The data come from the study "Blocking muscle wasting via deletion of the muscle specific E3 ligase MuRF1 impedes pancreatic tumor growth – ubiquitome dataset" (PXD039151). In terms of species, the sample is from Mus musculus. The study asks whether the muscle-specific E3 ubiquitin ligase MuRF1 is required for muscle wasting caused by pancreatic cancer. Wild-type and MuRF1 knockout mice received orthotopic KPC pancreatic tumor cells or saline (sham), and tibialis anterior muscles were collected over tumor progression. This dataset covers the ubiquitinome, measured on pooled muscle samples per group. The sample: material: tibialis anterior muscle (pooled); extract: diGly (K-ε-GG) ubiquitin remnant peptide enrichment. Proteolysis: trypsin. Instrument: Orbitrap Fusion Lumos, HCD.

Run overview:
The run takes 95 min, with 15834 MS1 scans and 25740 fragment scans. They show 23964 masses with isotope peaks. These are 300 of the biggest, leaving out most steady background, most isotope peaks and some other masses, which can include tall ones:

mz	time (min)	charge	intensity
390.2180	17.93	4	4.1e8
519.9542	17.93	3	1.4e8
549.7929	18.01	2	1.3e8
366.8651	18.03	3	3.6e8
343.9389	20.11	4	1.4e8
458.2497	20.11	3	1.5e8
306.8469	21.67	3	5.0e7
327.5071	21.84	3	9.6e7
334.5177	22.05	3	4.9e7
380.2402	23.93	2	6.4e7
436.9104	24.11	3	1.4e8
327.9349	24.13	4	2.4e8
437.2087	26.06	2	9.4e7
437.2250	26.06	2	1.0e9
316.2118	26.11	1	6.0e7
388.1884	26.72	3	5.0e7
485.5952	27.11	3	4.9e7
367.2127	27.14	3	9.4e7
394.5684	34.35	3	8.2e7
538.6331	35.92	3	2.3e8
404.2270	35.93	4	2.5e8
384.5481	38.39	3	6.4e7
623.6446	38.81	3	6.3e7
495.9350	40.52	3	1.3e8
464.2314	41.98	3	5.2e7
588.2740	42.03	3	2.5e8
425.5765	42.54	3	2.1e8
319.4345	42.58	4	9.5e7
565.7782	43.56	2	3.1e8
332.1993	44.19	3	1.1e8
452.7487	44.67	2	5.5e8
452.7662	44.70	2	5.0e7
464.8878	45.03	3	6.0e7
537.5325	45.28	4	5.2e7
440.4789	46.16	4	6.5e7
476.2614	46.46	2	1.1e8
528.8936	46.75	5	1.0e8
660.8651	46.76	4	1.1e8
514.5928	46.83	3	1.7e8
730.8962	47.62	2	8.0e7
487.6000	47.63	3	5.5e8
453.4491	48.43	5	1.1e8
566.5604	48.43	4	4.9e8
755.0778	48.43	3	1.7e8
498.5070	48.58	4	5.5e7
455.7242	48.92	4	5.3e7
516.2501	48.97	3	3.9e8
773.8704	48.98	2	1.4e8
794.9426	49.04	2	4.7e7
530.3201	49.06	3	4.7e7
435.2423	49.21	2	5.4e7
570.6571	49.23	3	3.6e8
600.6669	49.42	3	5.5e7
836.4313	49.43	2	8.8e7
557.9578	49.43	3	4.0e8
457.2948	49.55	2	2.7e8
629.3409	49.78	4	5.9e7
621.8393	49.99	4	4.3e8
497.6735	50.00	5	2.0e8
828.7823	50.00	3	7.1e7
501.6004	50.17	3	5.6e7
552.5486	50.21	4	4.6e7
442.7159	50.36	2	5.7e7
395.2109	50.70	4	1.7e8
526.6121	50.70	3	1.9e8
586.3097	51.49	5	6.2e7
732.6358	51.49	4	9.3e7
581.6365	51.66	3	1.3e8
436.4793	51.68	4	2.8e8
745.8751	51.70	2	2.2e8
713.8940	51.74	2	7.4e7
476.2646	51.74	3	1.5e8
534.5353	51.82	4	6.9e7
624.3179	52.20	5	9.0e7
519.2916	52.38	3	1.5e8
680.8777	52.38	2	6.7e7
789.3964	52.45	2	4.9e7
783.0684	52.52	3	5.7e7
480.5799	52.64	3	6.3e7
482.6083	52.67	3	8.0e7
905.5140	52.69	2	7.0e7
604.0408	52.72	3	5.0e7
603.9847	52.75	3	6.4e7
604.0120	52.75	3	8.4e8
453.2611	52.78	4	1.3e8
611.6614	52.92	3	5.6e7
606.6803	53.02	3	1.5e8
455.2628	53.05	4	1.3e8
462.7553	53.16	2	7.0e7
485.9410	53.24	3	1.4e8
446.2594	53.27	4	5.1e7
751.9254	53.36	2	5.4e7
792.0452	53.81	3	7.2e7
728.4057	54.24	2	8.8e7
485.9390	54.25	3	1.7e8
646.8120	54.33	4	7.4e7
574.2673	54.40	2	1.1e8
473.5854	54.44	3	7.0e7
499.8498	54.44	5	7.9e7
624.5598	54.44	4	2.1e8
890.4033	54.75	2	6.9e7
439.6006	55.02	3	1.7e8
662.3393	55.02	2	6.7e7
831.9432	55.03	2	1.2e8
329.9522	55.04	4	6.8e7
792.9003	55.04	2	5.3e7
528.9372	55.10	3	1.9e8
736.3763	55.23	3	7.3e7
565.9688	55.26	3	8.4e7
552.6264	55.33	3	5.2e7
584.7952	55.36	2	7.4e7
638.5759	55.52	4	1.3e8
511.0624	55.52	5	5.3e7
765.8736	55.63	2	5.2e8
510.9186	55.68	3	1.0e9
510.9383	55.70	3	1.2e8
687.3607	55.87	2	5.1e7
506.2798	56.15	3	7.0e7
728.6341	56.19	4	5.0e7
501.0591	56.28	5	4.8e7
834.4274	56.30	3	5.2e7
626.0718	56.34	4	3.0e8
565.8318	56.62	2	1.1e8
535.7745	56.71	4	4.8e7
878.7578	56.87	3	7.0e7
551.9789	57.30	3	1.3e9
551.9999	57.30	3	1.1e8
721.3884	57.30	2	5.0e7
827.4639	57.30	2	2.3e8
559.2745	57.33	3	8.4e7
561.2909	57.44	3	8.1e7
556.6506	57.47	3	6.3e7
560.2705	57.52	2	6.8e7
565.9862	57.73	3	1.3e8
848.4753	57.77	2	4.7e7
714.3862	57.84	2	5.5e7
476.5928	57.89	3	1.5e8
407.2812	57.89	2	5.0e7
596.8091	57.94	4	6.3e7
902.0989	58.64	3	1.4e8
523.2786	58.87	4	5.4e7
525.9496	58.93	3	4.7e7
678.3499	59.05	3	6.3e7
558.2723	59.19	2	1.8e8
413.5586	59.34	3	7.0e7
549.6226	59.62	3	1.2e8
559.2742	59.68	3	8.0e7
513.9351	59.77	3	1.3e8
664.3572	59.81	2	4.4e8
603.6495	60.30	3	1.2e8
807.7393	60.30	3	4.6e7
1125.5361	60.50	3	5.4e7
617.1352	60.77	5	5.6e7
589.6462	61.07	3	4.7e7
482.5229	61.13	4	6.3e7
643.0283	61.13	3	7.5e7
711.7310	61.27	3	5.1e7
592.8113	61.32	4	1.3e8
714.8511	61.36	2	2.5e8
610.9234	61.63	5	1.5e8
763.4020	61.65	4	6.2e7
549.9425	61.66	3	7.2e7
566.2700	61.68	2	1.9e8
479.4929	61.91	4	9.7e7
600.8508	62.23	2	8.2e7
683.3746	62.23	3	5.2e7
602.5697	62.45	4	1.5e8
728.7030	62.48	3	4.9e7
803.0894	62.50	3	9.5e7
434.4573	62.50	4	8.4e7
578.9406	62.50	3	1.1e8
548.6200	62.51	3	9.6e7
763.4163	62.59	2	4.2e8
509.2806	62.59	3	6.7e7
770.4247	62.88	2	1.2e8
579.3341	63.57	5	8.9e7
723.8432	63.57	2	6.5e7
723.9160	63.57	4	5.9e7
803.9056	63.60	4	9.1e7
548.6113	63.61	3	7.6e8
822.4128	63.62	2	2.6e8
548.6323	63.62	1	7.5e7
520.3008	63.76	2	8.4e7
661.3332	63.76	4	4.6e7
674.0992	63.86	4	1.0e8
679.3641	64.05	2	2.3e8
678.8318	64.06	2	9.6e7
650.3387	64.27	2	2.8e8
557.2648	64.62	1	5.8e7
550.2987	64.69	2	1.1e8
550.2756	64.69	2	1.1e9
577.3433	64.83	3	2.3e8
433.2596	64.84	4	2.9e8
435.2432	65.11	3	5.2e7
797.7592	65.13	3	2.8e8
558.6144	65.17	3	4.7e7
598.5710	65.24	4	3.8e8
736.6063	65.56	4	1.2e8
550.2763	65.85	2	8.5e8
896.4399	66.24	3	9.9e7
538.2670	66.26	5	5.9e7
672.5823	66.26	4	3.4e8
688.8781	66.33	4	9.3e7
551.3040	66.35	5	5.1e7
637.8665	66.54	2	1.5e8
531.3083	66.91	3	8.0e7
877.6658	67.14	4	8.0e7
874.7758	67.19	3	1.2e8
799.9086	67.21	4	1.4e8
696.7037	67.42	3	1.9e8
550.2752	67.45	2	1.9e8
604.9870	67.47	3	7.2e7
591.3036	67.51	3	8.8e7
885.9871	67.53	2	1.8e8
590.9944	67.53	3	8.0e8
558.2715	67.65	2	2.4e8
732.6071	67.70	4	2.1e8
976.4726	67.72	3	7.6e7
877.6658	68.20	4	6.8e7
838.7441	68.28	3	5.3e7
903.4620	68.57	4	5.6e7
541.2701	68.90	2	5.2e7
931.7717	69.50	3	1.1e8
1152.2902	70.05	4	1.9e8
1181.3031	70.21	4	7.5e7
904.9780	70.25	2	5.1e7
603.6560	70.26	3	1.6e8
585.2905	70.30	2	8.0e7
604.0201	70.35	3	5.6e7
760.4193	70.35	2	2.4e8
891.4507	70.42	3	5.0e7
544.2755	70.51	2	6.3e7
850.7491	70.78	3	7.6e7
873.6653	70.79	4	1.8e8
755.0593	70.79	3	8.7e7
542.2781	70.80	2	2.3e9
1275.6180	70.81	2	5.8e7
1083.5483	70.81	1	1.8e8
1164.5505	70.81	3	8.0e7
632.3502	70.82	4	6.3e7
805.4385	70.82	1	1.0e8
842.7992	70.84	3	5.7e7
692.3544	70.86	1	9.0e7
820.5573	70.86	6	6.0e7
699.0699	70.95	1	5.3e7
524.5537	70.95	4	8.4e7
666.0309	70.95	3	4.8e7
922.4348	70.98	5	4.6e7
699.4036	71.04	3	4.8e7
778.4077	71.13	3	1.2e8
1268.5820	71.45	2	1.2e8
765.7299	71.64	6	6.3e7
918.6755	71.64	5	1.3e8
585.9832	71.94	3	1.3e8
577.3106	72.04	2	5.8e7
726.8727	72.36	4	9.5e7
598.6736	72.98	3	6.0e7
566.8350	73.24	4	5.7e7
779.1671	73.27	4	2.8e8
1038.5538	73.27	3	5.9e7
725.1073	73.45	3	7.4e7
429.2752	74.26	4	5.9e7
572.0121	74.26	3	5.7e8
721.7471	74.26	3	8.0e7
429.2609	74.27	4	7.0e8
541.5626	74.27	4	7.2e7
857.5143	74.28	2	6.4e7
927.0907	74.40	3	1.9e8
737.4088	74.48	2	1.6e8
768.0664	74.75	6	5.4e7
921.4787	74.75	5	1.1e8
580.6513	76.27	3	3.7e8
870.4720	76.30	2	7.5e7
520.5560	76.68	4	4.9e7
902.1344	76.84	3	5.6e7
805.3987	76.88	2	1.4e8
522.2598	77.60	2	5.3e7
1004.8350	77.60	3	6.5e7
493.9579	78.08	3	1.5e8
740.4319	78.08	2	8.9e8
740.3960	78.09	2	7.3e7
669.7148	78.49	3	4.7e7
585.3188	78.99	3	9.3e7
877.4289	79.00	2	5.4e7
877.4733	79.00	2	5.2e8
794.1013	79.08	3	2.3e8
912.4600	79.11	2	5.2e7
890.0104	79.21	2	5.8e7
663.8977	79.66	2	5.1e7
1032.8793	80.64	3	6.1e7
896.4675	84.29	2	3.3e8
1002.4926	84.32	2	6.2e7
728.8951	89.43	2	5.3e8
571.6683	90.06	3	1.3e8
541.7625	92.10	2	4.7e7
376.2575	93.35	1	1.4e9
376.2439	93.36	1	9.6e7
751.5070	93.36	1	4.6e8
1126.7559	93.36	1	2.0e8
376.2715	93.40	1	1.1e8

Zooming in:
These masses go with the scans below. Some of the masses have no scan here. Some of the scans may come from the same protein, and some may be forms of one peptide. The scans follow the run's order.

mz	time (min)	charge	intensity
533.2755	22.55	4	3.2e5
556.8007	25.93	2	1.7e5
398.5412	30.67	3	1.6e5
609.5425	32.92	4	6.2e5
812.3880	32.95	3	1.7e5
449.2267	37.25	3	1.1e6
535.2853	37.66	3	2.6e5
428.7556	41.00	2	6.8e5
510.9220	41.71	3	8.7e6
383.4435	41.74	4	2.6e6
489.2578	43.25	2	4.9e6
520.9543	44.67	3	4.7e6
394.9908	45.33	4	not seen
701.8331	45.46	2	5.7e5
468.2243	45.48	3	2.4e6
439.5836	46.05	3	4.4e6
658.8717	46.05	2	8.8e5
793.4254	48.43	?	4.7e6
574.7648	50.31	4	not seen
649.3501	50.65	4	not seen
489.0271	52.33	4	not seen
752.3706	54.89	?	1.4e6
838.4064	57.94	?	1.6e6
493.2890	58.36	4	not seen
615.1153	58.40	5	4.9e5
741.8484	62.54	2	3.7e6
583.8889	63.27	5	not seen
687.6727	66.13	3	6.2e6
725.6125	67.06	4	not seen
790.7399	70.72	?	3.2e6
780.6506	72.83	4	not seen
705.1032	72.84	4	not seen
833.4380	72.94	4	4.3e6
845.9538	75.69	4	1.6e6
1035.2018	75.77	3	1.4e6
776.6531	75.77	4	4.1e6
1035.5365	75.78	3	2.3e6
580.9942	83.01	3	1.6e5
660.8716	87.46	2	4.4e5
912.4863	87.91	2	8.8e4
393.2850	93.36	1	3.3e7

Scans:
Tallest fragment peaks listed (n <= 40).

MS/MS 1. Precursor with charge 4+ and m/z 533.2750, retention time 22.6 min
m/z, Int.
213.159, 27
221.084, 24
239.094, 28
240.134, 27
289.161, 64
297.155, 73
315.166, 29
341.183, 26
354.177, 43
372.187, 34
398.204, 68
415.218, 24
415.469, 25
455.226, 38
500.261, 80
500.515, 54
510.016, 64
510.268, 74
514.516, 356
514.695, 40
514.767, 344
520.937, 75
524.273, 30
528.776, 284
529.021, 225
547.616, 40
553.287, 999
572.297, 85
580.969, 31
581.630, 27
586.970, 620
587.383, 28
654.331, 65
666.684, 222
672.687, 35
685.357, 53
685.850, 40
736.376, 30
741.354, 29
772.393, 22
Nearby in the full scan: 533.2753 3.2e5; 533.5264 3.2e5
Ranked matches:
1. EK(+114.04)TPPRPQGQRPEPENR (90%)
Protein: E3 ubiquitin-protein ligase RNF185 (Rnf185, Q91YT2)
Ion assignments: 553.29 = b9^2; 586.97 = y15^3; 528.78 = precursor-18^4; 529.02 = precursor-17^4; 520.94 = y13^3; 654.33 = y11^2; 289.16 = y2; 354.18 = b2-18; 455.23 = b3-18; 372.19 = b2; 741.35 = y6; 415.47 = y14^4 13C; 415.22 = y14^4; 772.39 = y13-17^2

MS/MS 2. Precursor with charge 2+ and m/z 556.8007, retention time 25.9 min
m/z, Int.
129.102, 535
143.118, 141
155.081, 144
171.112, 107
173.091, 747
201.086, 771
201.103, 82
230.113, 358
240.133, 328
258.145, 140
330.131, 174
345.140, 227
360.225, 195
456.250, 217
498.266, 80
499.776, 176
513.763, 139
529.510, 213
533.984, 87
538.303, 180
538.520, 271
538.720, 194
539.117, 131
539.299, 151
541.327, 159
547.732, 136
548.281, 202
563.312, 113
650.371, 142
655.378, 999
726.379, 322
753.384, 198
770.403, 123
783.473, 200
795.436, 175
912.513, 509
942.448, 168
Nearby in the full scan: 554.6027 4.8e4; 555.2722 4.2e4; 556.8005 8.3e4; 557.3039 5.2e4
Ranked matches:
1. AEEKPPTK(+114.04)V (99%)
Protein: Sodium channel regulatory subunit beta-4 (Scn4b, Q7M729)
Ion assignments: 655.38 = y5; 201.09 = b2; 173.09 = a2; 912.51 = y7; 240.13 = int(EK-18); 548.28 = precursor-17^2; 783.47 = y6; 753.38 = b7; 360.23 = y2; 538.30 = int(PPTK(+114.04)); 330.13 = b3; 258.15 = int(EK); 498.27 = b8^2

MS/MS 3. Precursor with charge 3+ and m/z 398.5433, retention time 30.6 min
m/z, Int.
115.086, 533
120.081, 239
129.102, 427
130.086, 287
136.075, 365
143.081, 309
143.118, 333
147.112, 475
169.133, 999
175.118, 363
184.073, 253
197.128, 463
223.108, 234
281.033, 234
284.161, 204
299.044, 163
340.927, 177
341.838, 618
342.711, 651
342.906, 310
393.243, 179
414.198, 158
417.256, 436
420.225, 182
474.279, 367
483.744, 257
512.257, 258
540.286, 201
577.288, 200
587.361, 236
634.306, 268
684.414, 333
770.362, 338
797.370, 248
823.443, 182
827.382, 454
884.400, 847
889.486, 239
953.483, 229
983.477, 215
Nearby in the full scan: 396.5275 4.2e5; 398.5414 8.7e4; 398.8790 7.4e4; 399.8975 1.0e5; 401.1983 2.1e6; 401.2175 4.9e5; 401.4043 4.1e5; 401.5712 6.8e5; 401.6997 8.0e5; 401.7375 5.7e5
Ranked matches:
1. IPVSYC(+57.02)GK(+114.04)R (99%)
Protein: F-box only protein 40 (Fbxo40, P62932)
Ion assignments: 884.40 = y6; 417.26 = y2; 474.28 = y3; 136.08 = immonium Y; 175.12 = y1; 634.31 = y4; 797.37 = y5; 983.48 = y7; 284.16 = int(PVS)

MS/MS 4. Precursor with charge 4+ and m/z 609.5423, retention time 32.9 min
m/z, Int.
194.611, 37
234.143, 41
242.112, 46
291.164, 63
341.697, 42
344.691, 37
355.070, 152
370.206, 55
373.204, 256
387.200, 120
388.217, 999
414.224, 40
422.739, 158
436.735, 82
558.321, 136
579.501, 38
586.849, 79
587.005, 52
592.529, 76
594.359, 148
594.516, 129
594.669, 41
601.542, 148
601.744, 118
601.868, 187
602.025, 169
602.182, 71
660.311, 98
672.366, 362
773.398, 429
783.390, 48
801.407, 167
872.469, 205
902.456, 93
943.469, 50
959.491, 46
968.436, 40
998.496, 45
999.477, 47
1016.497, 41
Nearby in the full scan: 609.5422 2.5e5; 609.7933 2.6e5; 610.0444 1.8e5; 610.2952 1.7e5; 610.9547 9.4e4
Ranked matches:
1. KK(+114.04)EC(+57.02)LVSSSGNDNTENGLPGSK (80%)
2. K(+114.04)KEC(+57.02)LVSSSGNDNTENGLPGSK (20%)
Protein: Sodium channel regulatory subunit beta-4 (Scn4b, Q7M729)
Ion assignments (first sequence): 388.22 = y4; 773.40 = b5; 672.37 = y7; 872.47 = b6; 801.41 = y8; 558.32 = y6; 387.20 = b5^2; 660.31 = b4; 902.46 = y9; 436.74 = b6^2; 291.16 = y3; 370.21 = y4-18; 783.39 = y8-18; 999.48 = y10-17; 242.11 = int(PGS); 959.49 = b7; 998.50 = y10-18; 1016.50 = y10; 234.14 = y2; 968.44 = y19^2; 194.61 = y4^2

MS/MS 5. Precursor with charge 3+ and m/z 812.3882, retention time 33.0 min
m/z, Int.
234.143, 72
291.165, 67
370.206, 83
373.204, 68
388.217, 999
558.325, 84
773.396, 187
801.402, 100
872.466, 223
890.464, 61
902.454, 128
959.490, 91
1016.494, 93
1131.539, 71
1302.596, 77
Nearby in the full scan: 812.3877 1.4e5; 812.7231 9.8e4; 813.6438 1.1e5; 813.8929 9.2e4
Ranked matches:
1. KK(+114.04)EC(+57.02)LVSSSGNDNTENGLPGSK (80%)
2. K(+114.04)KEC(+57.02)LVSSSGNDNTENGLPGSK (20%)
Protein: Sodium channel regulatory subunit beta-4 (Scn4b, Q7M729)
Ion assignments (first sequence): 388.22 = y4; 872.47 = b6; 773.40 = b5; 902.45 = y9; 801.40 = y8; 1016.49 = y10; 959.49 = b7; 558.33 = y6; 370.21 = y4-18; 1302.60 = y13; 234.14 = y2; 1131.54 = y11; 291.17 = y3

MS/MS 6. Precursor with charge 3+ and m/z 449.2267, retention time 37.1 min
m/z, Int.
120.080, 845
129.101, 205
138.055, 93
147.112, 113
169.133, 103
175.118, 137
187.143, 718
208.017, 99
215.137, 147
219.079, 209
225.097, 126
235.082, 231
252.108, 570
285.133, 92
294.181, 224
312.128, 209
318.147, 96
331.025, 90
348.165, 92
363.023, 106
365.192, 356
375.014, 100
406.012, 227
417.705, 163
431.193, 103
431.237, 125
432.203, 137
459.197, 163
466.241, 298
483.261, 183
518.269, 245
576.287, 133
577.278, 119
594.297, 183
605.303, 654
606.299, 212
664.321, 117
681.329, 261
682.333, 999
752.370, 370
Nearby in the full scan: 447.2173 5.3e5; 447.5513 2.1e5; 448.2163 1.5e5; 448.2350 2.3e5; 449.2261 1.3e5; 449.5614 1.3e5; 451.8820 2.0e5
Ranked matches:
1. NHLTQFSSHFK (99%)
Protein: Glycogen debranching enzyme (Agl, F8VPN4)
Ion assignments: 120.08 = immonium F; 187.14 = int(LT-28); 605.30 = y5; 252.11 = b2; 752.37 = y6; 365.19 = b3; 466.24 = b4; 518.27 = y4; 235.08 = b2-17; 294.18 = y2; 312.13 = int(SSH); 129.10 = y1-18; 594.30 = b5; 459.20 = int(FSSH); 215.14 = int(LT); 432.20 = y7-17^2; 576.29 = b5-18; 225.10 = int(SH); 431.24 = y3; 147.11 = y1; 285.13 = int(HF); 348.17 = b3-17

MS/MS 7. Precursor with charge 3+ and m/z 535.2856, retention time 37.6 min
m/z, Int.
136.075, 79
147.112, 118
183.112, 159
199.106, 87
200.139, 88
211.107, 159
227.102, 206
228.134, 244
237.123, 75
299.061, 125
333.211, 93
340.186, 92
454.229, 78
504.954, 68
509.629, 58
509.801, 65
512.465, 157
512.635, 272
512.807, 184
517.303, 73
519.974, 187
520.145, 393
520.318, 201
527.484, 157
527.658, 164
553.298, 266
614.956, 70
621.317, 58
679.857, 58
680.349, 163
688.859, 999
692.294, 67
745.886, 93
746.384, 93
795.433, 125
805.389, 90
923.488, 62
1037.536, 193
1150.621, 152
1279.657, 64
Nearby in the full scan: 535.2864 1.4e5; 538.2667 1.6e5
Ranked matches:
1. INPELNQK(+114.04)GYSVK (99%)
Protein: Dual specificity mitogen-activated protein kinase kinase 6 (Map2k6, P70236)
Ion assignments: 688.86 = y11^2; 553.30 = y5; 228.13 = b2; 227.10 = int(PE); 1037.54 = y8; 680.35 = y11-17^2; 211.11 = b2-17; 1150.62 = y9; 795.43 = y6; 147.11 = y1; 333.21 = y3; 745.89 = y12^2; 746.38 = y12^2 13C; 340.19 = int(PEL); 200.14 = a2; 199.11 = int(PE-28); 136.08 = immonium Y; 454.23 = b4; 1279.66 = y10; 923.49 = y7; 679.86 = y11-18^2

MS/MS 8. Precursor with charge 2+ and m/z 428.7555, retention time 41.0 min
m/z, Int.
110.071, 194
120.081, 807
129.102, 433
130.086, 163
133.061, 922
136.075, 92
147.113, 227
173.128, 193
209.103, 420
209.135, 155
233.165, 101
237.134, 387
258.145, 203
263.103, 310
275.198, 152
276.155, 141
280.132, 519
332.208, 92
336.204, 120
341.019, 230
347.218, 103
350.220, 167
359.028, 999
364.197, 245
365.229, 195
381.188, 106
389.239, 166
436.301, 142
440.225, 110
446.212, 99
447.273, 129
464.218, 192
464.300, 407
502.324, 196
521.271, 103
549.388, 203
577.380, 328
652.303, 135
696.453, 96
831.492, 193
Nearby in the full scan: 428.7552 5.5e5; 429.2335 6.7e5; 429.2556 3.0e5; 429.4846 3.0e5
Ranked matches:
1. KVHVIFN (95%)
Protein: Calreticulin (Calr, P14211)
Ion assignments: 133.06 = y1; 120.08 = immonium F; 280.13 = y2; 464.30 = b4; 577.38 = b5; 263.10 = y2-17; 549.39 = a5; 365.23 = b3; 110.07 = immonium H; 350.22 = int(HVI); 436.30 = a4; 447.27 = b4-17; 336.20 = int(VHV); 347.22 = b3-18

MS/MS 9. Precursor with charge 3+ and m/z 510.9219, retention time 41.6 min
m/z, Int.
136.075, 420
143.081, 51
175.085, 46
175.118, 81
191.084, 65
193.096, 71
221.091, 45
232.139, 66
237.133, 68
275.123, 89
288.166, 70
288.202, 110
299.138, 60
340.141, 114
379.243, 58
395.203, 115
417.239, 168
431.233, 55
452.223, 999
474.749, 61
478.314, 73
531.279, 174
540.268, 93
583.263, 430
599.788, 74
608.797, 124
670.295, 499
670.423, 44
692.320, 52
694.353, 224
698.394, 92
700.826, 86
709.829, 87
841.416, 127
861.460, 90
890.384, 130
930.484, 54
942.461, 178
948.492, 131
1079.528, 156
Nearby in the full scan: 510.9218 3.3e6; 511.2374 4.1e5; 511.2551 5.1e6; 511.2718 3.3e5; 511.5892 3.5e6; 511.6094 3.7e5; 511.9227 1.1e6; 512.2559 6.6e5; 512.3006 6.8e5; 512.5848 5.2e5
Ranked matches:
1. KIHVYGYSMGYGR (99%)
Protein: 14 kDa phosphohistidine phosphatase (Phpt1, Q9DAK9)
Ion assignments: 452.22 = y4; 670.30 = y6; 583.26 = y5; 136.08 = immonium Y; 1079.53 = b9; 948.49 = b8; 890.38 = y8; 395.20 = y3; 540.27 = b9^2; 698.39 = b6; 861.46 = b7; 175.12 = y1; 478.31 = b4; 193.10 = int(YG-28); 237.13 = int(HV); 232.14 = y2; 474.75 = b8^2; 379.24 = b3; 431.23 = b7^2; 930.48 = b8-18; 221.09 = int(YG)

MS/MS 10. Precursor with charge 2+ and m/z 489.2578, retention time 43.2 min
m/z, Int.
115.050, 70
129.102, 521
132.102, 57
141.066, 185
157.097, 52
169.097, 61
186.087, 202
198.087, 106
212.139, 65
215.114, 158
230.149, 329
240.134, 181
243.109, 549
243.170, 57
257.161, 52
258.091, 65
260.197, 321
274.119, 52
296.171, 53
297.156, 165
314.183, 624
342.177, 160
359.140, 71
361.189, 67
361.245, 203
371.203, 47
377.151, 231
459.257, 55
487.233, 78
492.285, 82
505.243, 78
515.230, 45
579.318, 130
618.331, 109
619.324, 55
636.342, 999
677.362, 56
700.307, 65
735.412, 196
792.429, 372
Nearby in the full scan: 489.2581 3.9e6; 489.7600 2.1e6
Ranked matches:
1. GGAGVGSMTKI (99%)
Protein: Small ribosomal subunit protein eS19 (Rps19, Q9CZX8)
Ion assignments: 636.34 = y6; 314.18 = a5; 243.11 = b4; 129.10 = int(GV-28); 792.43 = y8; 230.15 = int(TK); 260.20 = y2; 377.15 = int(GSMT); 361.25 = y3; 186.09 = b3; 735.41 = y7; 342.18 = b5; 215.11 = a4; 579.32 = y5; 618.33 = y6-18; 492.29 = y4; 115.05 = b2; 361.19 = int(MTK); 212.14 = int(TK-18); 700.31 = b9-18; 243.17 = y2-17; 132.10 = y1; 157.10 = int(GV)

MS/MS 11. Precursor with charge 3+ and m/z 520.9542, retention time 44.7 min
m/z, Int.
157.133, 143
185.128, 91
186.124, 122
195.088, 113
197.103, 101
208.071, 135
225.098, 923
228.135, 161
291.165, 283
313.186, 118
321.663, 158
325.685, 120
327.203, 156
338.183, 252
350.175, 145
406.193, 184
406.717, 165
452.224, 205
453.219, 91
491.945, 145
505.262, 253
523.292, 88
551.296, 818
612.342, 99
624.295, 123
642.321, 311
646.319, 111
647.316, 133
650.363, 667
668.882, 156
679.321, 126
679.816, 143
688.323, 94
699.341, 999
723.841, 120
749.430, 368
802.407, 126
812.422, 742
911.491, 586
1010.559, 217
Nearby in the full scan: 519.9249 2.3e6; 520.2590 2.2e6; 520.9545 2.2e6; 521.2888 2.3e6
Ranked matches: unassigned

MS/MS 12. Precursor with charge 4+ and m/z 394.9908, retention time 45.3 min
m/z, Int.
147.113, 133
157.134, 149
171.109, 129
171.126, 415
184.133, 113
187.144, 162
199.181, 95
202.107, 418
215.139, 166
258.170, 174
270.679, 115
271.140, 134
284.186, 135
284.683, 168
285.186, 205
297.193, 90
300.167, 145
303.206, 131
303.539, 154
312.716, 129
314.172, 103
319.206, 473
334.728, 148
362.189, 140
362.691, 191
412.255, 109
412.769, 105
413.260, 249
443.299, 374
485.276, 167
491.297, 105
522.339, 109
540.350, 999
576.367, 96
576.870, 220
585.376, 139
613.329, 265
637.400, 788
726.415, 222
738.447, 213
Ranked matches:
1. GK(+114.04)LEAIITPPPAKK (99%)
Protein: Core histone macro-H2A.1 (Macroh2a1, Q9QZQ8)
Ion assignments: 540.35 = y5; 637.40 = y6; 319.21 = y6^2; 443.30 = y4; 613.33 = b5; 726.42 = b6; 738.45 = y7; 215.14 = int(IT); 187.14 = int(IT-28); 300.17 = b2; 147.11 = y1; 270.68 = y5^2; 491.30 = int(PPPAK); 314.17 = int(LEA); 297.19 = int(PAK)

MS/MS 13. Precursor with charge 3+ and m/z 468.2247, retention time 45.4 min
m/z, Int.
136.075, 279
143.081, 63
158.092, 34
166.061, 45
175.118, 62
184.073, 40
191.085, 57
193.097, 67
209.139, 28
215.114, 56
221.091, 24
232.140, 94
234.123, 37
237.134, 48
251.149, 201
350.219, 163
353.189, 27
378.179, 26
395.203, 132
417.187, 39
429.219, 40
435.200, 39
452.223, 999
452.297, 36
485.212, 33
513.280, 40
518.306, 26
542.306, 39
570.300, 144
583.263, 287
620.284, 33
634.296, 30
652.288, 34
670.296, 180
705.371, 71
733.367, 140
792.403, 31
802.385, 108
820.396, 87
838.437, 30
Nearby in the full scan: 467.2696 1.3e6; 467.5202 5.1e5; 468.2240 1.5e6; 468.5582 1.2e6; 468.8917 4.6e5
Compared with scan 9, the neutral mass is about 128.09 Da lighter. Shared peaks include scan 9's y1, y2, y3, y4, y5 and y6. Moved by the same mass: scan 9's b3 to 251.15 (b2 here), b4 to 350.22 (b3 here), b6 to 570.30 (b5 here), b7 to 733.37 (b6 here), b8 to 820.40 (b7 here).
Ranked matches:
1. IHVYGYSMGYGR (99%)
Protein: 14 kDa phosphohistidine phosphatase (Phpt1, Q9DAK9)
Ion assignments: 452.22 = y4; 583.26 = y5; 136.08 = immonium Y; 251.15 = b2; 670.30 = y6; 350.22 = b3; 570.30 = b5; 733.37 = b6; 395.20 = y3; 802.39 = b7-18; 232.14 = y2; 820.40 = b7; 705.37 = a6; 193.10 = int(YG-28); 175.12 = y1; 215.11 = y2-17; 237.13 = int(HV); 513.28 = b4; 435.20 = y4-17; 417.19 = y7^2; 542.31 = a5; 652.29 = y6-18; 158.09 = y1-17; 792.40 = a7; 209.14 = int(HV-28); 378.18 = y3-17; 221.09 = int(YG)

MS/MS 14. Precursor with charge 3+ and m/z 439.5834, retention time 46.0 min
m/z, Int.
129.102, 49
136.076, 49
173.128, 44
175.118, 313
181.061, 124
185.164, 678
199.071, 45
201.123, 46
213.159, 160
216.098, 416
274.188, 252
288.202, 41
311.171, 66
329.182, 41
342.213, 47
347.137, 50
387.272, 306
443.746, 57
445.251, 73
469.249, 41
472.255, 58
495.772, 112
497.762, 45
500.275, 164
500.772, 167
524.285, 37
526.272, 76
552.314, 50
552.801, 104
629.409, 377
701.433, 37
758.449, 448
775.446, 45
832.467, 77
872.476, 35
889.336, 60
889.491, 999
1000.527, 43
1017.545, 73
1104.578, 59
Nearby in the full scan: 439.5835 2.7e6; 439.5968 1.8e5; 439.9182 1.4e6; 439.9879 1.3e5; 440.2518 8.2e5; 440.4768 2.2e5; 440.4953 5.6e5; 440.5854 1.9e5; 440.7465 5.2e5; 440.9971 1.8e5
Ranked matches:
1. VLSQMEK(+114.04)IVR (99%)
Protein: Aspartate aminotransferase, cytoplasmic (Got1, P05201)
Ion assignments: 889.49 = y6; 185.16 = a2; 758.45 = y5; 216.10 = int(SQ); 629.41 = y4; 175.12 = y1; 387.27 = y3; 274.19 = y2; 500.77 = y7-17^2; 500.28 = y7-18^2; 213.16 = b2; 552.80 = y8^2; 445.25 = y6^2; 1017.55 = y7; 311.17 = int(LSQ-18); 1104.58 = y8; 347.14 = int(SQM); 201.12 = int(LS); 173.13 = int(LS-28); 1000.53 = y7-17; 329.18 = int(LSQ); 872.48 = y6-17

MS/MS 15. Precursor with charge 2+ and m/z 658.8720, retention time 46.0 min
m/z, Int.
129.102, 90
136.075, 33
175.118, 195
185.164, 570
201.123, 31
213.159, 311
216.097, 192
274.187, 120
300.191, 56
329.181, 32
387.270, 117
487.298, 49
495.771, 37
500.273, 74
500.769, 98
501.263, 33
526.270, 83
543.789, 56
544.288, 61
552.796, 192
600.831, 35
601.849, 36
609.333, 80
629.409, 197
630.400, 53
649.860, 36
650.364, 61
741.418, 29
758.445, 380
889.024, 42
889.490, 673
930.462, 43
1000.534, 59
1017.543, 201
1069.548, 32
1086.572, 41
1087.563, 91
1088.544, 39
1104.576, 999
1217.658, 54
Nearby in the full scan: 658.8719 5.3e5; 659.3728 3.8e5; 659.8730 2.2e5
Same neutral mass as scan 14, in a different charge state and at about the same time. Recurring here: that scan's y2, y3, y4, y5, y6, y7, y8 and y8^2.
Ranked matches:
1. VLSQMEK(+114.04)IVR (99%)
Protein: Aspartate aminotransferase, cytoplasmic (Got1, P05201)
Ion assignments: 1104.58 = y8; 889.49 = y6; 185.16 = a2; 758.45 = y5; 213.16 = b2; 1017.54 = y7; 629.41 = y4; 175.12 = y1; 552.80 = y8^2; 216.10 = int(SQ); 274.19 = y2; 387.27 = y3; 500.77 = y7-17^2; 1087.56 = y8-17; 609.33 = y9^2; 500.27 = y7-18^2; 544.29 = y8-17^2; 650.36 = precursor-17^2; 1000.53 = y7-17; 300.19 = b3; 543.79 = y8-18^2; 1217.66 = y9; 930.46 = b7; 1086.57 = y8-18; 649.86 = precursor-18^2; 600.83 = y9-17^2; 329.18 = int(LSQ); 201.12 = int(LS); 741.42 = y5-17

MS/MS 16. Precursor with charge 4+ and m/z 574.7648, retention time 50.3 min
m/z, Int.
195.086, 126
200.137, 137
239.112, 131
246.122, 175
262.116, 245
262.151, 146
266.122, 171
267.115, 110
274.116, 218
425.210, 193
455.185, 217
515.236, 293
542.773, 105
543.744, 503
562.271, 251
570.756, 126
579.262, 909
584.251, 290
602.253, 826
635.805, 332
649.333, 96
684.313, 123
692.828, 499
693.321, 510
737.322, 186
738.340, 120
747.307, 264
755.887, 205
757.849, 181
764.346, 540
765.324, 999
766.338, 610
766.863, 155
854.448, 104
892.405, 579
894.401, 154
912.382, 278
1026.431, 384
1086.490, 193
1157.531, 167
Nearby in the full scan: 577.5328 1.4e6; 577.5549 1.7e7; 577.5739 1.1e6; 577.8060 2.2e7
Ranked matches:
1. HTTDFYFNIAGHQAMHYSR (99%)
Protein: Laforin (Epm2a, Q9WUA5)
Ion assignments: 765.32 = b6; 579.26 = y10^2; 602.25 = b5; 892.41 = y7; 764.35 = y6; 693.32 = y5; 543.74 = y9^2; 692.83 = y12^2; 1026.43 = b8; 635.81 = y11^2; 515.24 = y8^2; 584.25 = b5-18; 912.38 = b7; 747.31 = b6-18; 562.27 = y4; 262.12 = int(FN); 455.19 = b4; 425.21 = y3; 1086.49 = y9; 737.32 = a6; 757.85 = b13-18^2; 266.12 = int(HQ); 1157.53 = y10; 766.86 = b13^2; 262.15 = y2; 239.11 = b2; 195.09 = int(GH); 570.76 = y10-17^2; 684.31 = y12-17^2

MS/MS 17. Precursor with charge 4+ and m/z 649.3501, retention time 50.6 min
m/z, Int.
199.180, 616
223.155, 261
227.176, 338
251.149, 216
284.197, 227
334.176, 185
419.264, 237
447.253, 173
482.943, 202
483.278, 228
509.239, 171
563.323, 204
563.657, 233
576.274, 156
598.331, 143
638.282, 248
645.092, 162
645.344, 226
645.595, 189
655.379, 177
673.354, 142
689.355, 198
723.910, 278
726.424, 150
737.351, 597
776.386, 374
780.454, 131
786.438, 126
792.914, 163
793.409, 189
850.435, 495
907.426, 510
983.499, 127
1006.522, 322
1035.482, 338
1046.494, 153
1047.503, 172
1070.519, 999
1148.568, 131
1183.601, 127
Ranked matches:
1. GSSRPLKGQVVTVHLQMSLENGTR (90%)
Protein: Peptidyl-prolyl cis-trans isomerase FKBP8 (Fkbp8, O35465)
Ion assignments: 907.43 = y8; 776.39 = y7; 1035.48 = y9; 723.91 = b14^2; 563.66 = b16^3 13C; 483.28 = b14^3 13C; 645.34 = precursor-17^4 13C; 563.32 = b16^3; 482.94 = b14^3; 689.36 = y6; 645.60 = precursor-17^4 13C2; 655.38 = b13^2; 447.25 = b9-18^2; 509.24 = y9-18^2; 792.91 = y14^2; 645.09 = precursor-17^4; 576.27 = y5; 726.42 = b7; 598.33 = b6; 1148.57 = y10; 780.45 = b15^2
Probable co-eluting peptide: ILGYIVEM(+15.99)QSK [z=2] - 227.18 = b2; 284.20 = b3; 638.28 = y5; 737.35 = y6; 850.44 = y7; 1070.52 = y9; 1183.60 = y10

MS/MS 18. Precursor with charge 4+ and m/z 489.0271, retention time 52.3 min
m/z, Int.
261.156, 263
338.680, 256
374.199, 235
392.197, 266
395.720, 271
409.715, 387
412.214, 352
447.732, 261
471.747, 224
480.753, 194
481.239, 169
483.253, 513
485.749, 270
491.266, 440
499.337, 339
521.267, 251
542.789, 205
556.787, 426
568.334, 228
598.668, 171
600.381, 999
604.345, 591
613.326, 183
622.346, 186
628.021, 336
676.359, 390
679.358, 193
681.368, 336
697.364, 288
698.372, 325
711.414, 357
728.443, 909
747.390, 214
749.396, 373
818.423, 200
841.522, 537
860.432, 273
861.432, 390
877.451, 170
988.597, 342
Ranked matches:
1. AADGRPLHFFIQTVRPK (99%)
Protein: Myogenesis-regulating glycosidase (Myorg, Q69ZQ1)
Ion assignments: 600.38 = y5; 728.44 = y6; 604.35 = y15^3; 841.52 = y7; 483.25 = b9^2; 556.79 = b10^2; 409.72 = b8^2; 711.41 = y6-17; 988.60 = y8; 499.34 = y4; 628.02 = y16^3; 681.37 = b7; 568.33 = y9^2; 818.42 = b8; 613.33 = b11^2

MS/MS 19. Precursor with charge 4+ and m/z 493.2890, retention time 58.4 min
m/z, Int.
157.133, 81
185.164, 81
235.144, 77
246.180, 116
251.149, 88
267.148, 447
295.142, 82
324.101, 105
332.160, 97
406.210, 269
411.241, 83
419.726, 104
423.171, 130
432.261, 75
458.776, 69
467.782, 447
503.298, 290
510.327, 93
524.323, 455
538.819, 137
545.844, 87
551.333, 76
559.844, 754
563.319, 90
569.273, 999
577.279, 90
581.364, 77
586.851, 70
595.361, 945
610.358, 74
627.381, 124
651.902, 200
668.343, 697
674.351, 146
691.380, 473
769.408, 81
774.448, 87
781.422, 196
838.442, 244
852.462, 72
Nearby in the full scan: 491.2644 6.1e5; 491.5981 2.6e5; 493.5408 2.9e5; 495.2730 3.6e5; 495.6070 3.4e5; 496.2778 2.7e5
Ranked matches:
1. KRLHNTIALAALVYC(+57.02)VK (99%)
Protein: Transmembrane protein 11, mitochondrial (Tmem11, Q8BK08)
Ion assignments: 569.27 = y4; 595.36 = b11^2; 559.84 = b10^2; 668.34 = y5; 524.32 = b9^2; 467.78 = b8^2; 406.21 = y3; 651.90 = b12^2; 781.42 = y6; 423.17 = int(VYC(+57.02)); 246.18 = y2; 324.10 = int(YC(+57.02)); 251.15 = int(LH); 774.45 = b14-17^2; 551.33 = b10-17^2; 432.26 = b7^2; 852.46 = y7; 586.85 = b11-17^2; 458.78 = b8-18^2

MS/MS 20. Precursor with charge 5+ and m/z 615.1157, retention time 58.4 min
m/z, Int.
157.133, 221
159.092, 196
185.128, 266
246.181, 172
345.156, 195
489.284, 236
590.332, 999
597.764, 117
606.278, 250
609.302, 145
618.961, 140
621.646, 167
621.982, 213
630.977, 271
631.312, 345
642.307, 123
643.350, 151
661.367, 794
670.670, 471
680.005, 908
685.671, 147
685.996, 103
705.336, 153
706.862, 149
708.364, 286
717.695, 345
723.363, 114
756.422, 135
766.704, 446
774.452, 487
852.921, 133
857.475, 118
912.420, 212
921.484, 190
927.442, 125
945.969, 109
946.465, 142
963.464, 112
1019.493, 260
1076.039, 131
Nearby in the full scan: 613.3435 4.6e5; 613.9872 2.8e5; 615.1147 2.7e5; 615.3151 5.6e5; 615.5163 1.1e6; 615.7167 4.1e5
Ranked matches:
1. IAVGIHHAHHHYHHGWFIM(+15.99)IATGWVK (90%)
Protein: Trimeric intracellular cation channel type A (Tmem38a, Q3TMP8)
Ion assignments: 590.33 = y5; 680.01 = b17^3; 661.37 = y6; 774.45 = y7; 766.70 = b19^3; 631.31 = b16^3 13C; 717.70 = b18^3; 630.98 = b16^3; 185.13 = b2; 1019.49 = b17^2; 489.28 = y4; 157.13 = a2; 159.09 = immonium W; 345.16 = int(TGW); 921.48 = y8; 246.18 = y2; 643.35 = y6-18; 946.47 = b16^2 13C; 852.92 = b15^2; 1076.04 = b18^2; 945.97 = b16^2

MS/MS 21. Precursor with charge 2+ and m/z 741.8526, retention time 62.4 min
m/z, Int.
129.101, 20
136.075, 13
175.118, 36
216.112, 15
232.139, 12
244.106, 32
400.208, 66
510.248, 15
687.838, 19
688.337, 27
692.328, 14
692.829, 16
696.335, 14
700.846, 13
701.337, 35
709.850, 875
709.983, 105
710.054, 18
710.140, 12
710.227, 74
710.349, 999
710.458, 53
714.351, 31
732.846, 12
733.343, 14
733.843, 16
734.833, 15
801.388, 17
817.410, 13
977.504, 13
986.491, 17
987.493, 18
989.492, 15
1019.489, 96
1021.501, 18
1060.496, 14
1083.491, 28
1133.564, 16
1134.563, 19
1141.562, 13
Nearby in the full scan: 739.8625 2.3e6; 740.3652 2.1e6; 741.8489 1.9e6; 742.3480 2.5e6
Ranked matches: none found

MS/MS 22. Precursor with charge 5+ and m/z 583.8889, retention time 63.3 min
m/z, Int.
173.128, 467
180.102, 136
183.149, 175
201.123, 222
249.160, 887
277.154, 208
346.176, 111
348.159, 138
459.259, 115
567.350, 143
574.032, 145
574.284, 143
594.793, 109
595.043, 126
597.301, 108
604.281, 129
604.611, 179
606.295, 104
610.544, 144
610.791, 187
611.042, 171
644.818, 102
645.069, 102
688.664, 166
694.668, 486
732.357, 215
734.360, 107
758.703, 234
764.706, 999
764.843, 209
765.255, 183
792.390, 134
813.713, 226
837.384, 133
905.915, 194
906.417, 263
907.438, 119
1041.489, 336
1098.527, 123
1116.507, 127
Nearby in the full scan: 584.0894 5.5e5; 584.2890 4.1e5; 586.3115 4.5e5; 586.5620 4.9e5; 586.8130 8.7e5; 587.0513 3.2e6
Ranked matches:
1. YLSIM(+15.99)PLGTIHC(+57.02)IFHSTGHHYTWK (90%)
Protein: Oxysterol-binding protein 1 (Osbp, Q3B7Z2)
Ion assignments: 764.71 = y19^3; 249.16 = a2; 694.67 = y17^3; 173.13 = int(LS-28); 1041.49 = y17^2; 906.42 = y14^2 13C; 813.71 = y20^3; 201.12 = int(LS); 732.36 = y18^3; 277.15 = b2; 905.92 = y14^2; 604.61 = y14^3 13C; 348.16 = int(SIM(+15.99)); 837.38 = y13^2; 604.28 = y14^3; 459.26 = b4-18; 346.18 = b3-18; 597.30 = y4; 734.36 = y5; 606.30 = b5-18

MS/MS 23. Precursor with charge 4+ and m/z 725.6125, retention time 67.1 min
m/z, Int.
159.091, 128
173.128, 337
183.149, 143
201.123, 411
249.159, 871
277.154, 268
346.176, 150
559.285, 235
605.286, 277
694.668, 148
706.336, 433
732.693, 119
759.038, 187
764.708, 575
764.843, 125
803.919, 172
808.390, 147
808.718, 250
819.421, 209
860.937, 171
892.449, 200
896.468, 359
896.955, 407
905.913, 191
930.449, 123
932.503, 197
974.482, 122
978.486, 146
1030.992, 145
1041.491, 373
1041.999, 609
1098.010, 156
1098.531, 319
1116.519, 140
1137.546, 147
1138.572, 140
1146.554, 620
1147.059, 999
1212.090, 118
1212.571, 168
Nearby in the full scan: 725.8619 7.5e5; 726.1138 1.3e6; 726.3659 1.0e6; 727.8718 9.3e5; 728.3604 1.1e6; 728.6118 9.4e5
Compared with scan 22, the neutral mass is about 15.99 Da lighter. The peaks in common include that scan's b2, y14^2, y17^2, y17^3 and y19^3. Moved by the same mass, divided by the ion's charge: scan 22's y20^3 to 808.39.
Ranked matches:
1. YLSIMPLGTIHC(+57.02)IFHSTGHHYTWK (90%)
Protein: Oxysterol-binding protein 1 (Osbp, Q3B7Z2)
Ion assignments: 1147.06 = y19^2 13C; 249.16 = a2; 1146.55 = y19^2; 1042.00 = y17^2 13C; 764.71 = y19^3; 1041.49 = y17^2; 277.15 = b2; 808.72 = y20^3 13C; 892.45 = b15^2; 905.91 = y14^2; 346.18 = b3-18; 694.67 = y17^3; 808.39 = y20^3; 1137.55 = y19-18^2; 1116.52 = y9; 159.09 = immonium W; 1212.09 = y20^2

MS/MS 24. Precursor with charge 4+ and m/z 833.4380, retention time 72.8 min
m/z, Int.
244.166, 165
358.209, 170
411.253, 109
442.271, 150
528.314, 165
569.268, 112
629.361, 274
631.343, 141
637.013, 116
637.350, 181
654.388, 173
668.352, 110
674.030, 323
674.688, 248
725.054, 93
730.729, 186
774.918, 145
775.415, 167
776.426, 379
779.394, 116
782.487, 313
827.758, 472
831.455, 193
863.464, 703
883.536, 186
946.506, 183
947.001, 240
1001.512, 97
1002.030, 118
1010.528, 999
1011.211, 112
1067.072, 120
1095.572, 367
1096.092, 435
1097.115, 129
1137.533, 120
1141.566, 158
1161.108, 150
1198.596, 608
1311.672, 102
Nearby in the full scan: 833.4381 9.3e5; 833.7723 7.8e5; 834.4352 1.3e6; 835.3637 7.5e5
Ranked matches:
1. ARLEALKTPGTWSHITEQIGMFSFTGLNPK (99%)
Protein: Aspartate aminotransferase, cytoplasmic (Got1, P05201)
Ion assignments: 1010.53 = y9; 863.46 = y8; 1198.60 = y11; 776.43 = y7; 1095.57 = b20^2; 674.03 = b18^3; 782.49 = b7; 629.36 = y6; 947.00 = b17^2 13C; 831.46 = b15^2; 730.73 = b20^3; 883.54 = b8; 946.51 = b17^2; 654.39 = b6; 358.21 = y3; 775.42 = b14^2 13C; 244.17 = y2; 528.31 = y5; 1141.57 = y10; 1161.11 = b21^2; 442.27 = b8^2; 774.92 = b14^2; 631.34 = b17^3; 1067.07 = b19^2; 1002.03 = b18-17^2; 1311.67 = y12; 1001.51 = b18-18^2

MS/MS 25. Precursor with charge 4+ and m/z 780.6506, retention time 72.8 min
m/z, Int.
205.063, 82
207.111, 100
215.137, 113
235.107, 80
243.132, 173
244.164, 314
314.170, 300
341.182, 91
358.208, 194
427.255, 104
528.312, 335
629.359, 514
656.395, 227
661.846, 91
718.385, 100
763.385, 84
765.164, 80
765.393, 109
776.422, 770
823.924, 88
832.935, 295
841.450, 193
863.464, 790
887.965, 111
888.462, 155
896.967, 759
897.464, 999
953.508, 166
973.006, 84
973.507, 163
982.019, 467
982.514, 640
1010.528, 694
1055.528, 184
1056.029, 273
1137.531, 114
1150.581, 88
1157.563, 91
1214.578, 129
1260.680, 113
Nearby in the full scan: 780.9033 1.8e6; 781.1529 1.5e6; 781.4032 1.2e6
Compared with scan 24, the neutral mass is about 211.15 Da lighter. The peaks in common include scan 24's y2, y3, y5, y6, y7, y8 and y9. Shifted by that mass, divided by the ion's charge: that scan's b21^2 to 1055.53 (b19^2 here).
Ranked matches:
1. LEALKTPGTWSHITEQIGM(+15.99)FSFTGLNPK (99%)
Protein: Aspartate aminotransferase, cytoplasmic (Got1, P05201)
Ion assignments: 897.46 = b16^2 13C; 863.46 = y8; 776.42 = y7; 896.97 = b16^2; 1010.53 = y9; 982.51 = b18^2 13C; 629.36 = y6; 982.02 = b18^2; 528.31 = y5; 244.16 = y2; 314.17 = b3; 832.94 = b15^2; 1056.03 = b19^2 13C; 656.40 = b6; 358.21 = y3; 1055.53 = b19^2; 243.13 = b2; 953.51 = b17^2; 973.51 = b18-17^2; 888.46 = b16-17^2; 1214.58 = y11; 215.14 = a2; 887.97 = b16-18^2; 427.26 = b4; 207.11 = int(FS-28); 341.18 = y3-17; 1157.56 = y10; 1150.58 = y11-64; 823.92 = b15-18^2; 973.01 = b18-18^2; 205.06 = int(GM(+15.99)); 235.11 = int(FS)

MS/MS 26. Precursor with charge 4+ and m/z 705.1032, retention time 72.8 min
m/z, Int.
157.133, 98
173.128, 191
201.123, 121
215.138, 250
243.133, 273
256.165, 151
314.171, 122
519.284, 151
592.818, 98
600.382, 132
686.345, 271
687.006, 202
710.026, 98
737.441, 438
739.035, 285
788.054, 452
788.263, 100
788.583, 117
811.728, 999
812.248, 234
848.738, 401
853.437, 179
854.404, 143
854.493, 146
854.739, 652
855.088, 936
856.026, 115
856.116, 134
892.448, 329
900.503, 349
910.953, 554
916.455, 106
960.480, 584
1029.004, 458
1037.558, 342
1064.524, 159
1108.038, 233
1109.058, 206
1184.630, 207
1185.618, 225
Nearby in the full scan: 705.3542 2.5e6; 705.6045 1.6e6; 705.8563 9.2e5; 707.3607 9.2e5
Ranked matches:
1. AALEAFSAHVDFC(+57.02)TLFHYHQLLAR (99%)
Protein: Transmembrane protein 143 (Tmem143, Q8VD26)
Ion assignments: 811.73 = y20^3; 854.74 = y21^3; 960.48 = y15^2; 910.95 = y14^2; 1029.00 = y16^2; 788.05 = y19^3; 737.44 = y6; 900.50 = y7; 1037.56 = y8; 892.45 = y22^3; 739.04 = y18^3; 243.13 = int(LE); 686.35 = y16^3; 215.14 = int(TL); 1108.04 = y18^2; 1184.63 = y9; 853.44 = y13^2; 1064.52 = y17^2; 519.28 = y8^2; 256.17 = b3; 600.38 = y5; 314.17 = int(ALE); 710.03 = y17^3; 592.82 = y9^2

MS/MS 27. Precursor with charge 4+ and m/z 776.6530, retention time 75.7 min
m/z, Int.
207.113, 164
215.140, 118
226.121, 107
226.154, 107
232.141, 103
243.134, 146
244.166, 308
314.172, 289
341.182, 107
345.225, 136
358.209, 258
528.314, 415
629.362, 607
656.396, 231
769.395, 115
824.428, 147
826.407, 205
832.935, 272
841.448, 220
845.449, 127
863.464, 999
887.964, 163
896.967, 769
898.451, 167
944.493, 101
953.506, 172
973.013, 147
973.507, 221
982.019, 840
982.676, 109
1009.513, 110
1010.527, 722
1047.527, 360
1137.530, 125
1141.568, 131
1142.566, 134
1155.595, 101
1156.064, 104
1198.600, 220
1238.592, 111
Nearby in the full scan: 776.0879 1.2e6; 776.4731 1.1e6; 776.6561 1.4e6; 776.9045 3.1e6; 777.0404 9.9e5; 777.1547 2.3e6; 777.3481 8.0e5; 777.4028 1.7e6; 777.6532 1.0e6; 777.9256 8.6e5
Compared with scan 25, the neutral mass is about 15.99 Da lighter. The peaks in common include that scan's b17^2, b18^2, y2, y3, y5, y6, y8 and y9. Shifted by that mass, divided by the ion's charge: that scan's b19^2 to 1047.53, y10 to 1141.57, y11 to 1198.60.
Ranked matches:
1. LEALKTPGTWSHITEQIGMFSFTGLNPK (90%)
Protein: Aspartate aminotransferase, cytoplasmic (Got1, P05201)
Ion assignments: 863.46 = y8; 982.02 = b18^2; 896.97 = b16^2; 1010.53 = y9; 629.36 = y6; 528.31 = y5; 1047.53 = b19^2; 244.17 = y2; 314.17 = b3; 832.94 = b15^2; 358.21 = y3; 656.40 = b6; 973.51 = b18-17^2; 1198.60 = y11; 826.41 = y15-18^2; 953.51 = b17^2; 887.96 = b16-18^2; 973.01 = b18-18^2; 824.43 = b15-17^2; 243.13 = b2; 1142.57 = y10 13C; 1141.57 = y10; 845.45 = y8-18; 215.14 = a2; 341.18 = y3-17; 226.15 = y2-18; 1156.06 = b21-17^2; 944.49 = b17-18^2; 1155.60 = b21-18^2

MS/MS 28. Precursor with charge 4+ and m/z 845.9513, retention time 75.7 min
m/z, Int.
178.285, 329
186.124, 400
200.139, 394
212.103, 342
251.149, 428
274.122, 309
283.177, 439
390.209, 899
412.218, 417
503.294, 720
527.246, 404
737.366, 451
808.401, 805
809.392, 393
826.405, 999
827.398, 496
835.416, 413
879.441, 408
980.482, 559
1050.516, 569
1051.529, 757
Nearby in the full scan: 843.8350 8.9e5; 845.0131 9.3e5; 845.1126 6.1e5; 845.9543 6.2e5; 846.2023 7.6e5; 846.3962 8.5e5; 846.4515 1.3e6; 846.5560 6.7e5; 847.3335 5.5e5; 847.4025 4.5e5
Ranked matches: none found

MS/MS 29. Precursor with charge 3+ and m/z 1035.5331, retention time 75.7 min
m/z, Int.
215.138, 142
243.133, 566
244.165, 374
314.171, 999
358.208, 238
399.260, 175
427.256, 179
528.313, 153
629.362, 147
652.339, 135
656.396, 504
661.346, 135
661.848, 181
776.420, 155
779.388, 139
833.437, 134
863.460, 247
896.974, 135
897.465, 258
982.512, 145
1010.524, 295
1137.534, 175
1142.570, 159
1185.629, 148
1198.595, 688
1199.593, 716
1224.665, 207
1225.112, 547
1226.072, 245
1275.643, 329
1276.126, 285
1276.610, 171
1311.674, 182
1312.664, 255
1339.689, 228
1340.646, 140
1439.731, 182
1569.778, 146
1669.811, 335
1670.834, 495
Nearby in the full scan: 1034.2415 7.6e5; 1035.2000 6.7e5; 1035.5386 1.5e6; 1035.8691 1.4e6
Ranked matches:
1. LEALKTPGTWSHITEQ(+0.98)IGMFSFTGLNPK (30%)
Protein: Aspartate aminotransferase, cytoplasmic (Got1, P05201), if the peptide is right
Ion assignments: 314.17 = b3; 1199.59 = y11 13C; 1198.60 = y11; 243.13 = b2; 1225.11 = y22^2; 656.40 = b6; 1670.83 = y15; 244.17 = y2; 1275.64 = y23^2; 1010.52 = y9; 897.47 = b16^2; 863.46 = y8; 358.21 = y3; 1339.69 = y24^2; 1311.67 = y12; 661.85 = b12^2 13C; 427.26 = b4; 399.26 = a4; 776.42 = y7; 528.31 = y5; 629.36 = y6; 1569.78 = y14; 982.51 = b18^2; 215.14 = a2; 661.35 = b12^2; 652.34 = b12-18^2

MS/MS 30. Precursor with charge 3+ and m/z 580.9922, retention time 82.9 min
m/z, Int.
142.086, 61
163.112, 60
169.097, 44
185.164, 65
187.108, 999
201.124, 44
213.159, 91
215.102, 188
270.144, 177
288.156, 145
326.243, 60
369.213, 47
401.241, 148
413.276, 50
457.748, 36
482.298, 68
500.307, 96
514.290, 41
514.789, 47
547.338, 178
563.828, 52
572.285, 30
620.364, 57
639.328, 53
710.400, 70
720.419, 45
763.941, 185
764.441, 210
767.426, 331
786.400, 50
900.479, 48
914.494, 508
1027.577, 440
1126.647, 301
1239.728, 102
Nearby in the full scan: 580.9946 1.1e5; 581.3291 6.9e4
Ranked matches:
1. KTSAIK(+114.04)NGLPPPEFK (35%)
2. K(+114.04)TSAIKNGLPPPEFK (25%)
Protein: Kinesin-like protein KIF21A (Kif21a, Q9QXL2), if the peptide is right
Ion assignments (first sequence): 914.49 = b8; 1027.58 = b9; 514.79 = b9^2 13C; 514.29 = b9^2; 457.75 = b8^2

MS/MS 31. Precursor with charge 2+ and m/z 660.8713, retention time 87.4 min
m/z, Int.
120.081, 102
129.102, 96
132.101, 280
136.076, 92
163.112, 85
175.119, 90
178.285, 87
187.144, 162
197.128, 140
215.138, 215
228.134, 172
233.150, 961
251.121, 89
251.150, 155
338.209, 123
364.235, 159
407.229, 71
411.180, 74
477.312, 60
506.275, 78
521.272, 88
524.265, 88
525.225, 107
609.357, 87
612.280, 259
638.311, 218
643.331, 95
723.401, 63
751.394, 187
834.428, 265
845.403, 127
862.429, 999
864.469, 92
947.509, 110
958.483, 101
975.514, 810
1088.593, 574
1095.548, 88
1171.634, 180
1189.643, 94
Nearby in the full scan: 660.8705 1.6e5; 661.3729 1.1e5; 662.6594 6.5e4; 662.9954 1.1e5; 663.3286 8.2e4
Ranked matches:
1. GC(+57.02)LHGLLLQ(-17.03)LTL (75%)
Protein: Coagulation factor III (F3, A0A0G2JGS5), if the peptide is right
Ion assignments: 233.15 = y2; 975.51 = b9; 1088.59 = b10; 132.10 = y1; 638.31 = b6; 215.14 = y2-18; 751.39 = b7; 1171.63 = b11-18; 251.15 = int(LH); 338.21 = int(LLQ(-17.03)); 947.51 = a9; 525.23 = b5; 958.48 = b9-17; 1189.64 = b11; 864.47 = b8; 411.18 = int(C(+57.02)LH); 723.40 = a7

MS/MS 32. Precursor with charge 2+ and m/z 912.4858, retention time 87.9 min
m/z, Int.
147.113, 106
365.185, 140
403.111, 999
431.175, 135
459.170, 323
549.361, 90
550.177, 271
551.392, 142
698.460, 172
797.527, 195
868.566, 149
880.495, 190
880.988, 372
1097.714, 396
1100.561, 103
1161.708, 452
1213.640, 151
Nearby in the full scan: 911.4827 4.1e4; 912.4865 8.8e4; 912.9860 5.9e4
Ranked matches:
1. C(+39.99)VC(+57.02)FLPVKLIFVAM(+15.99)K (75%)
Protein: Trimeric intracellular cation channel type A (Tmem38a, Q3TMP8), if the peptide is right
Ion assignments: 403.11 = b3; 1161.71 = y10; 1097.71 = y10-64; 550.18 = b4; 698.46 = int(PVKLIF); 1213.64 = b10; 551.39 = int(PVKLI); 365.19 = y3; 147.11 = y1; 1100.56 = b9

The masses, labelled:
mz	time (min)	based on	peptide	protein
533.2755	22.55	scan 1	EK(+114.04)TPPRPQGQRPEPENR	Rnf185
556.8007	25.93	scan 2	AEEKPPTK(+114.04)V	Scn4b
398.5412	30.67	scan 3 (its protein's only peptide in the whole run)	IPVSYC(+57.02)GK(+114.04)R	Fbxo40 (rests on one peptide)
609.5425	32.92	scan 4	KK(+114.04)EC(+57.02)LVSSSGNDNTENGLPGSK (site uncertain)	Scn4b
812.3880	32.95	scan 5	KK(+114.04)EC(+57.02)LVSSSGNDNTENGLPGSK (site uncertain)	Scn4b
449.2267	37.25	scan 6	NHLTQFSSHFK	Agl
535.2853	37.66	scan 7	INPELNQK(+114.04)GYSVK	Map2k6
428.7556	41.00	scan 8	KVHVIFN	Calr
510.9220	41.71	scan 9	KIHVYGYSMGYGR	Phpt1
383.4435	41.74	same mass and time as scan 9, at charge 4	KIHVYGYSMGYGR	Phpt1
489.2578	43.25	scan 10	GGAGVGSMTKI	Rps19
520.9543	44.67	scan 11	not assigned	-
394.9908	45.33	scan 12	GK(+114.04)LEAIITPPPAKK	Macroh2a1
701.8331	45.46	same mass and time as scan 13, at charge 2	IHVYGYSMGYGR	Phpt1
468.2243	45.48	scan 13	IHVYGYSMGYGR	Phpt1
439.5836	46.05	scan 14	VLSQMEK(+114.04)IVR	Got1
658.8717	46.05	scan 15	VLSQMEK(+114.04)IVR	Got1
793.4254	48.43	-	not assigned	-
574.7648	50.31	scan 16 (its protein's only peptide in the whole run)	HTTDFYFNIAGHQAMHYSR	Epm2a (rests on one peptide)
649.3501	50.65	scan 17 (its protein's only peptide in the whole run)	GSSRPLKGQVVTVHLQMSLENGTR	Fkbp8 (rests on one peptide)
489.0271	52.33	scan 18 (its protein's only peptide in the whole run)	AADGRPLHFFIQTVRPK	Myorg (rests on one peptide)
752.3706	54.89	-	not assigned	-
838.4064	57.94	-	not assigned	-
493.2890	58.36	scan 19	KRLHNTIALAALVYC(+57.02)VK	Tmem11
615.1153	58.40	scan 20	IAVGIHHAHHHYHHGWFIM(+15.99)IATGWVK	Tmem38a
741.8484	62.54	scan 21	not assigned	-
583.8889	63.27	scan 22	YLSIM(+15.99)PLGTIHC(+57.02)IFHSTGHHYTWK	Osbp
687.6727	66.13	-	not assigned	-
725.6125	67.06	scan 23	YLSIMPLGTIHC(+57.02)IFHSTGHHYTWK	Osbp
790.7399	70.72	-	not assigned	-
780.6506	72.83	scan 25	LEALKTPGTWSHITEQIGM(+15.99)FSFTGLNPK	Got1
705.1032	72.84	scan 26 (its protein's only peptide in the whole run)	AALEAFSAHVDFC(+57.02)TLFHYHQLLAR	Tmem143 (rests on one peptide)
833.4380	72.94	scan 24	ARLEALKTPGTWSHITEQIGMFSFTGLNPK	Got1
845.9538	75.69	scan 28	not assigned	-
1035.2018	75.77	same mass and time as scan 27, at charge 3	LEALKTPGTWSHITEQIGMFSFTGLNPK	Got1
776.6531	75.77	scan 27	LEALKTPGTWSHITEQIGMFSFTGLNPK	Got1
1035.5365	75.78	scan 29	LEALKTPGTWSHITEQ(+0.98)IGMFSFTGLNPK (only a guess)	Got1, if the peptide is right
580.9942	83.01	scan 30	KTSAIK(+114.04)NGLPPPEFK (only a guess)	Kif21a, if the peptide is right
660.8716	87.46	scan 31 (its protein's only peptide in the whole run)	GC(+57.02)LHGLLLQ(-17.03)LTL (uncertain)	Coagulation factor III (A0A0G2JGS5), if the peptide is right (rests on one peptide)
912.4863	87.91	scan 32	C(+39.99)VC(+57.02)FLPVKLIFVAM(+15.99)K (uncertain)	Tmem38a, if the peptide is right
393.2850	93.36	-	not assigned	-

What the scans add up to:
- Scans 2, 4 and 5: 2 peptides of Sodium channel regulatory subunit beta-4 (Scn4b, Q7M729). These scans cover residues 198-228 of its 228 residues.
- Scans 9 and 13: 2 peptides of 14 kDa phosphohistidine phosphatase (Phpt1, Q9DAK9). These scans cover residues 86-98 of its 124 residues.
- Scans 14, 15, 24, 25 and 27: 3 peptides of Aspartate aminotransferase, cytoplasmic (Got1, P05201). These scans cover residues 284-293 and 340-369 of its 413 residues. Scan 29 may belong here too.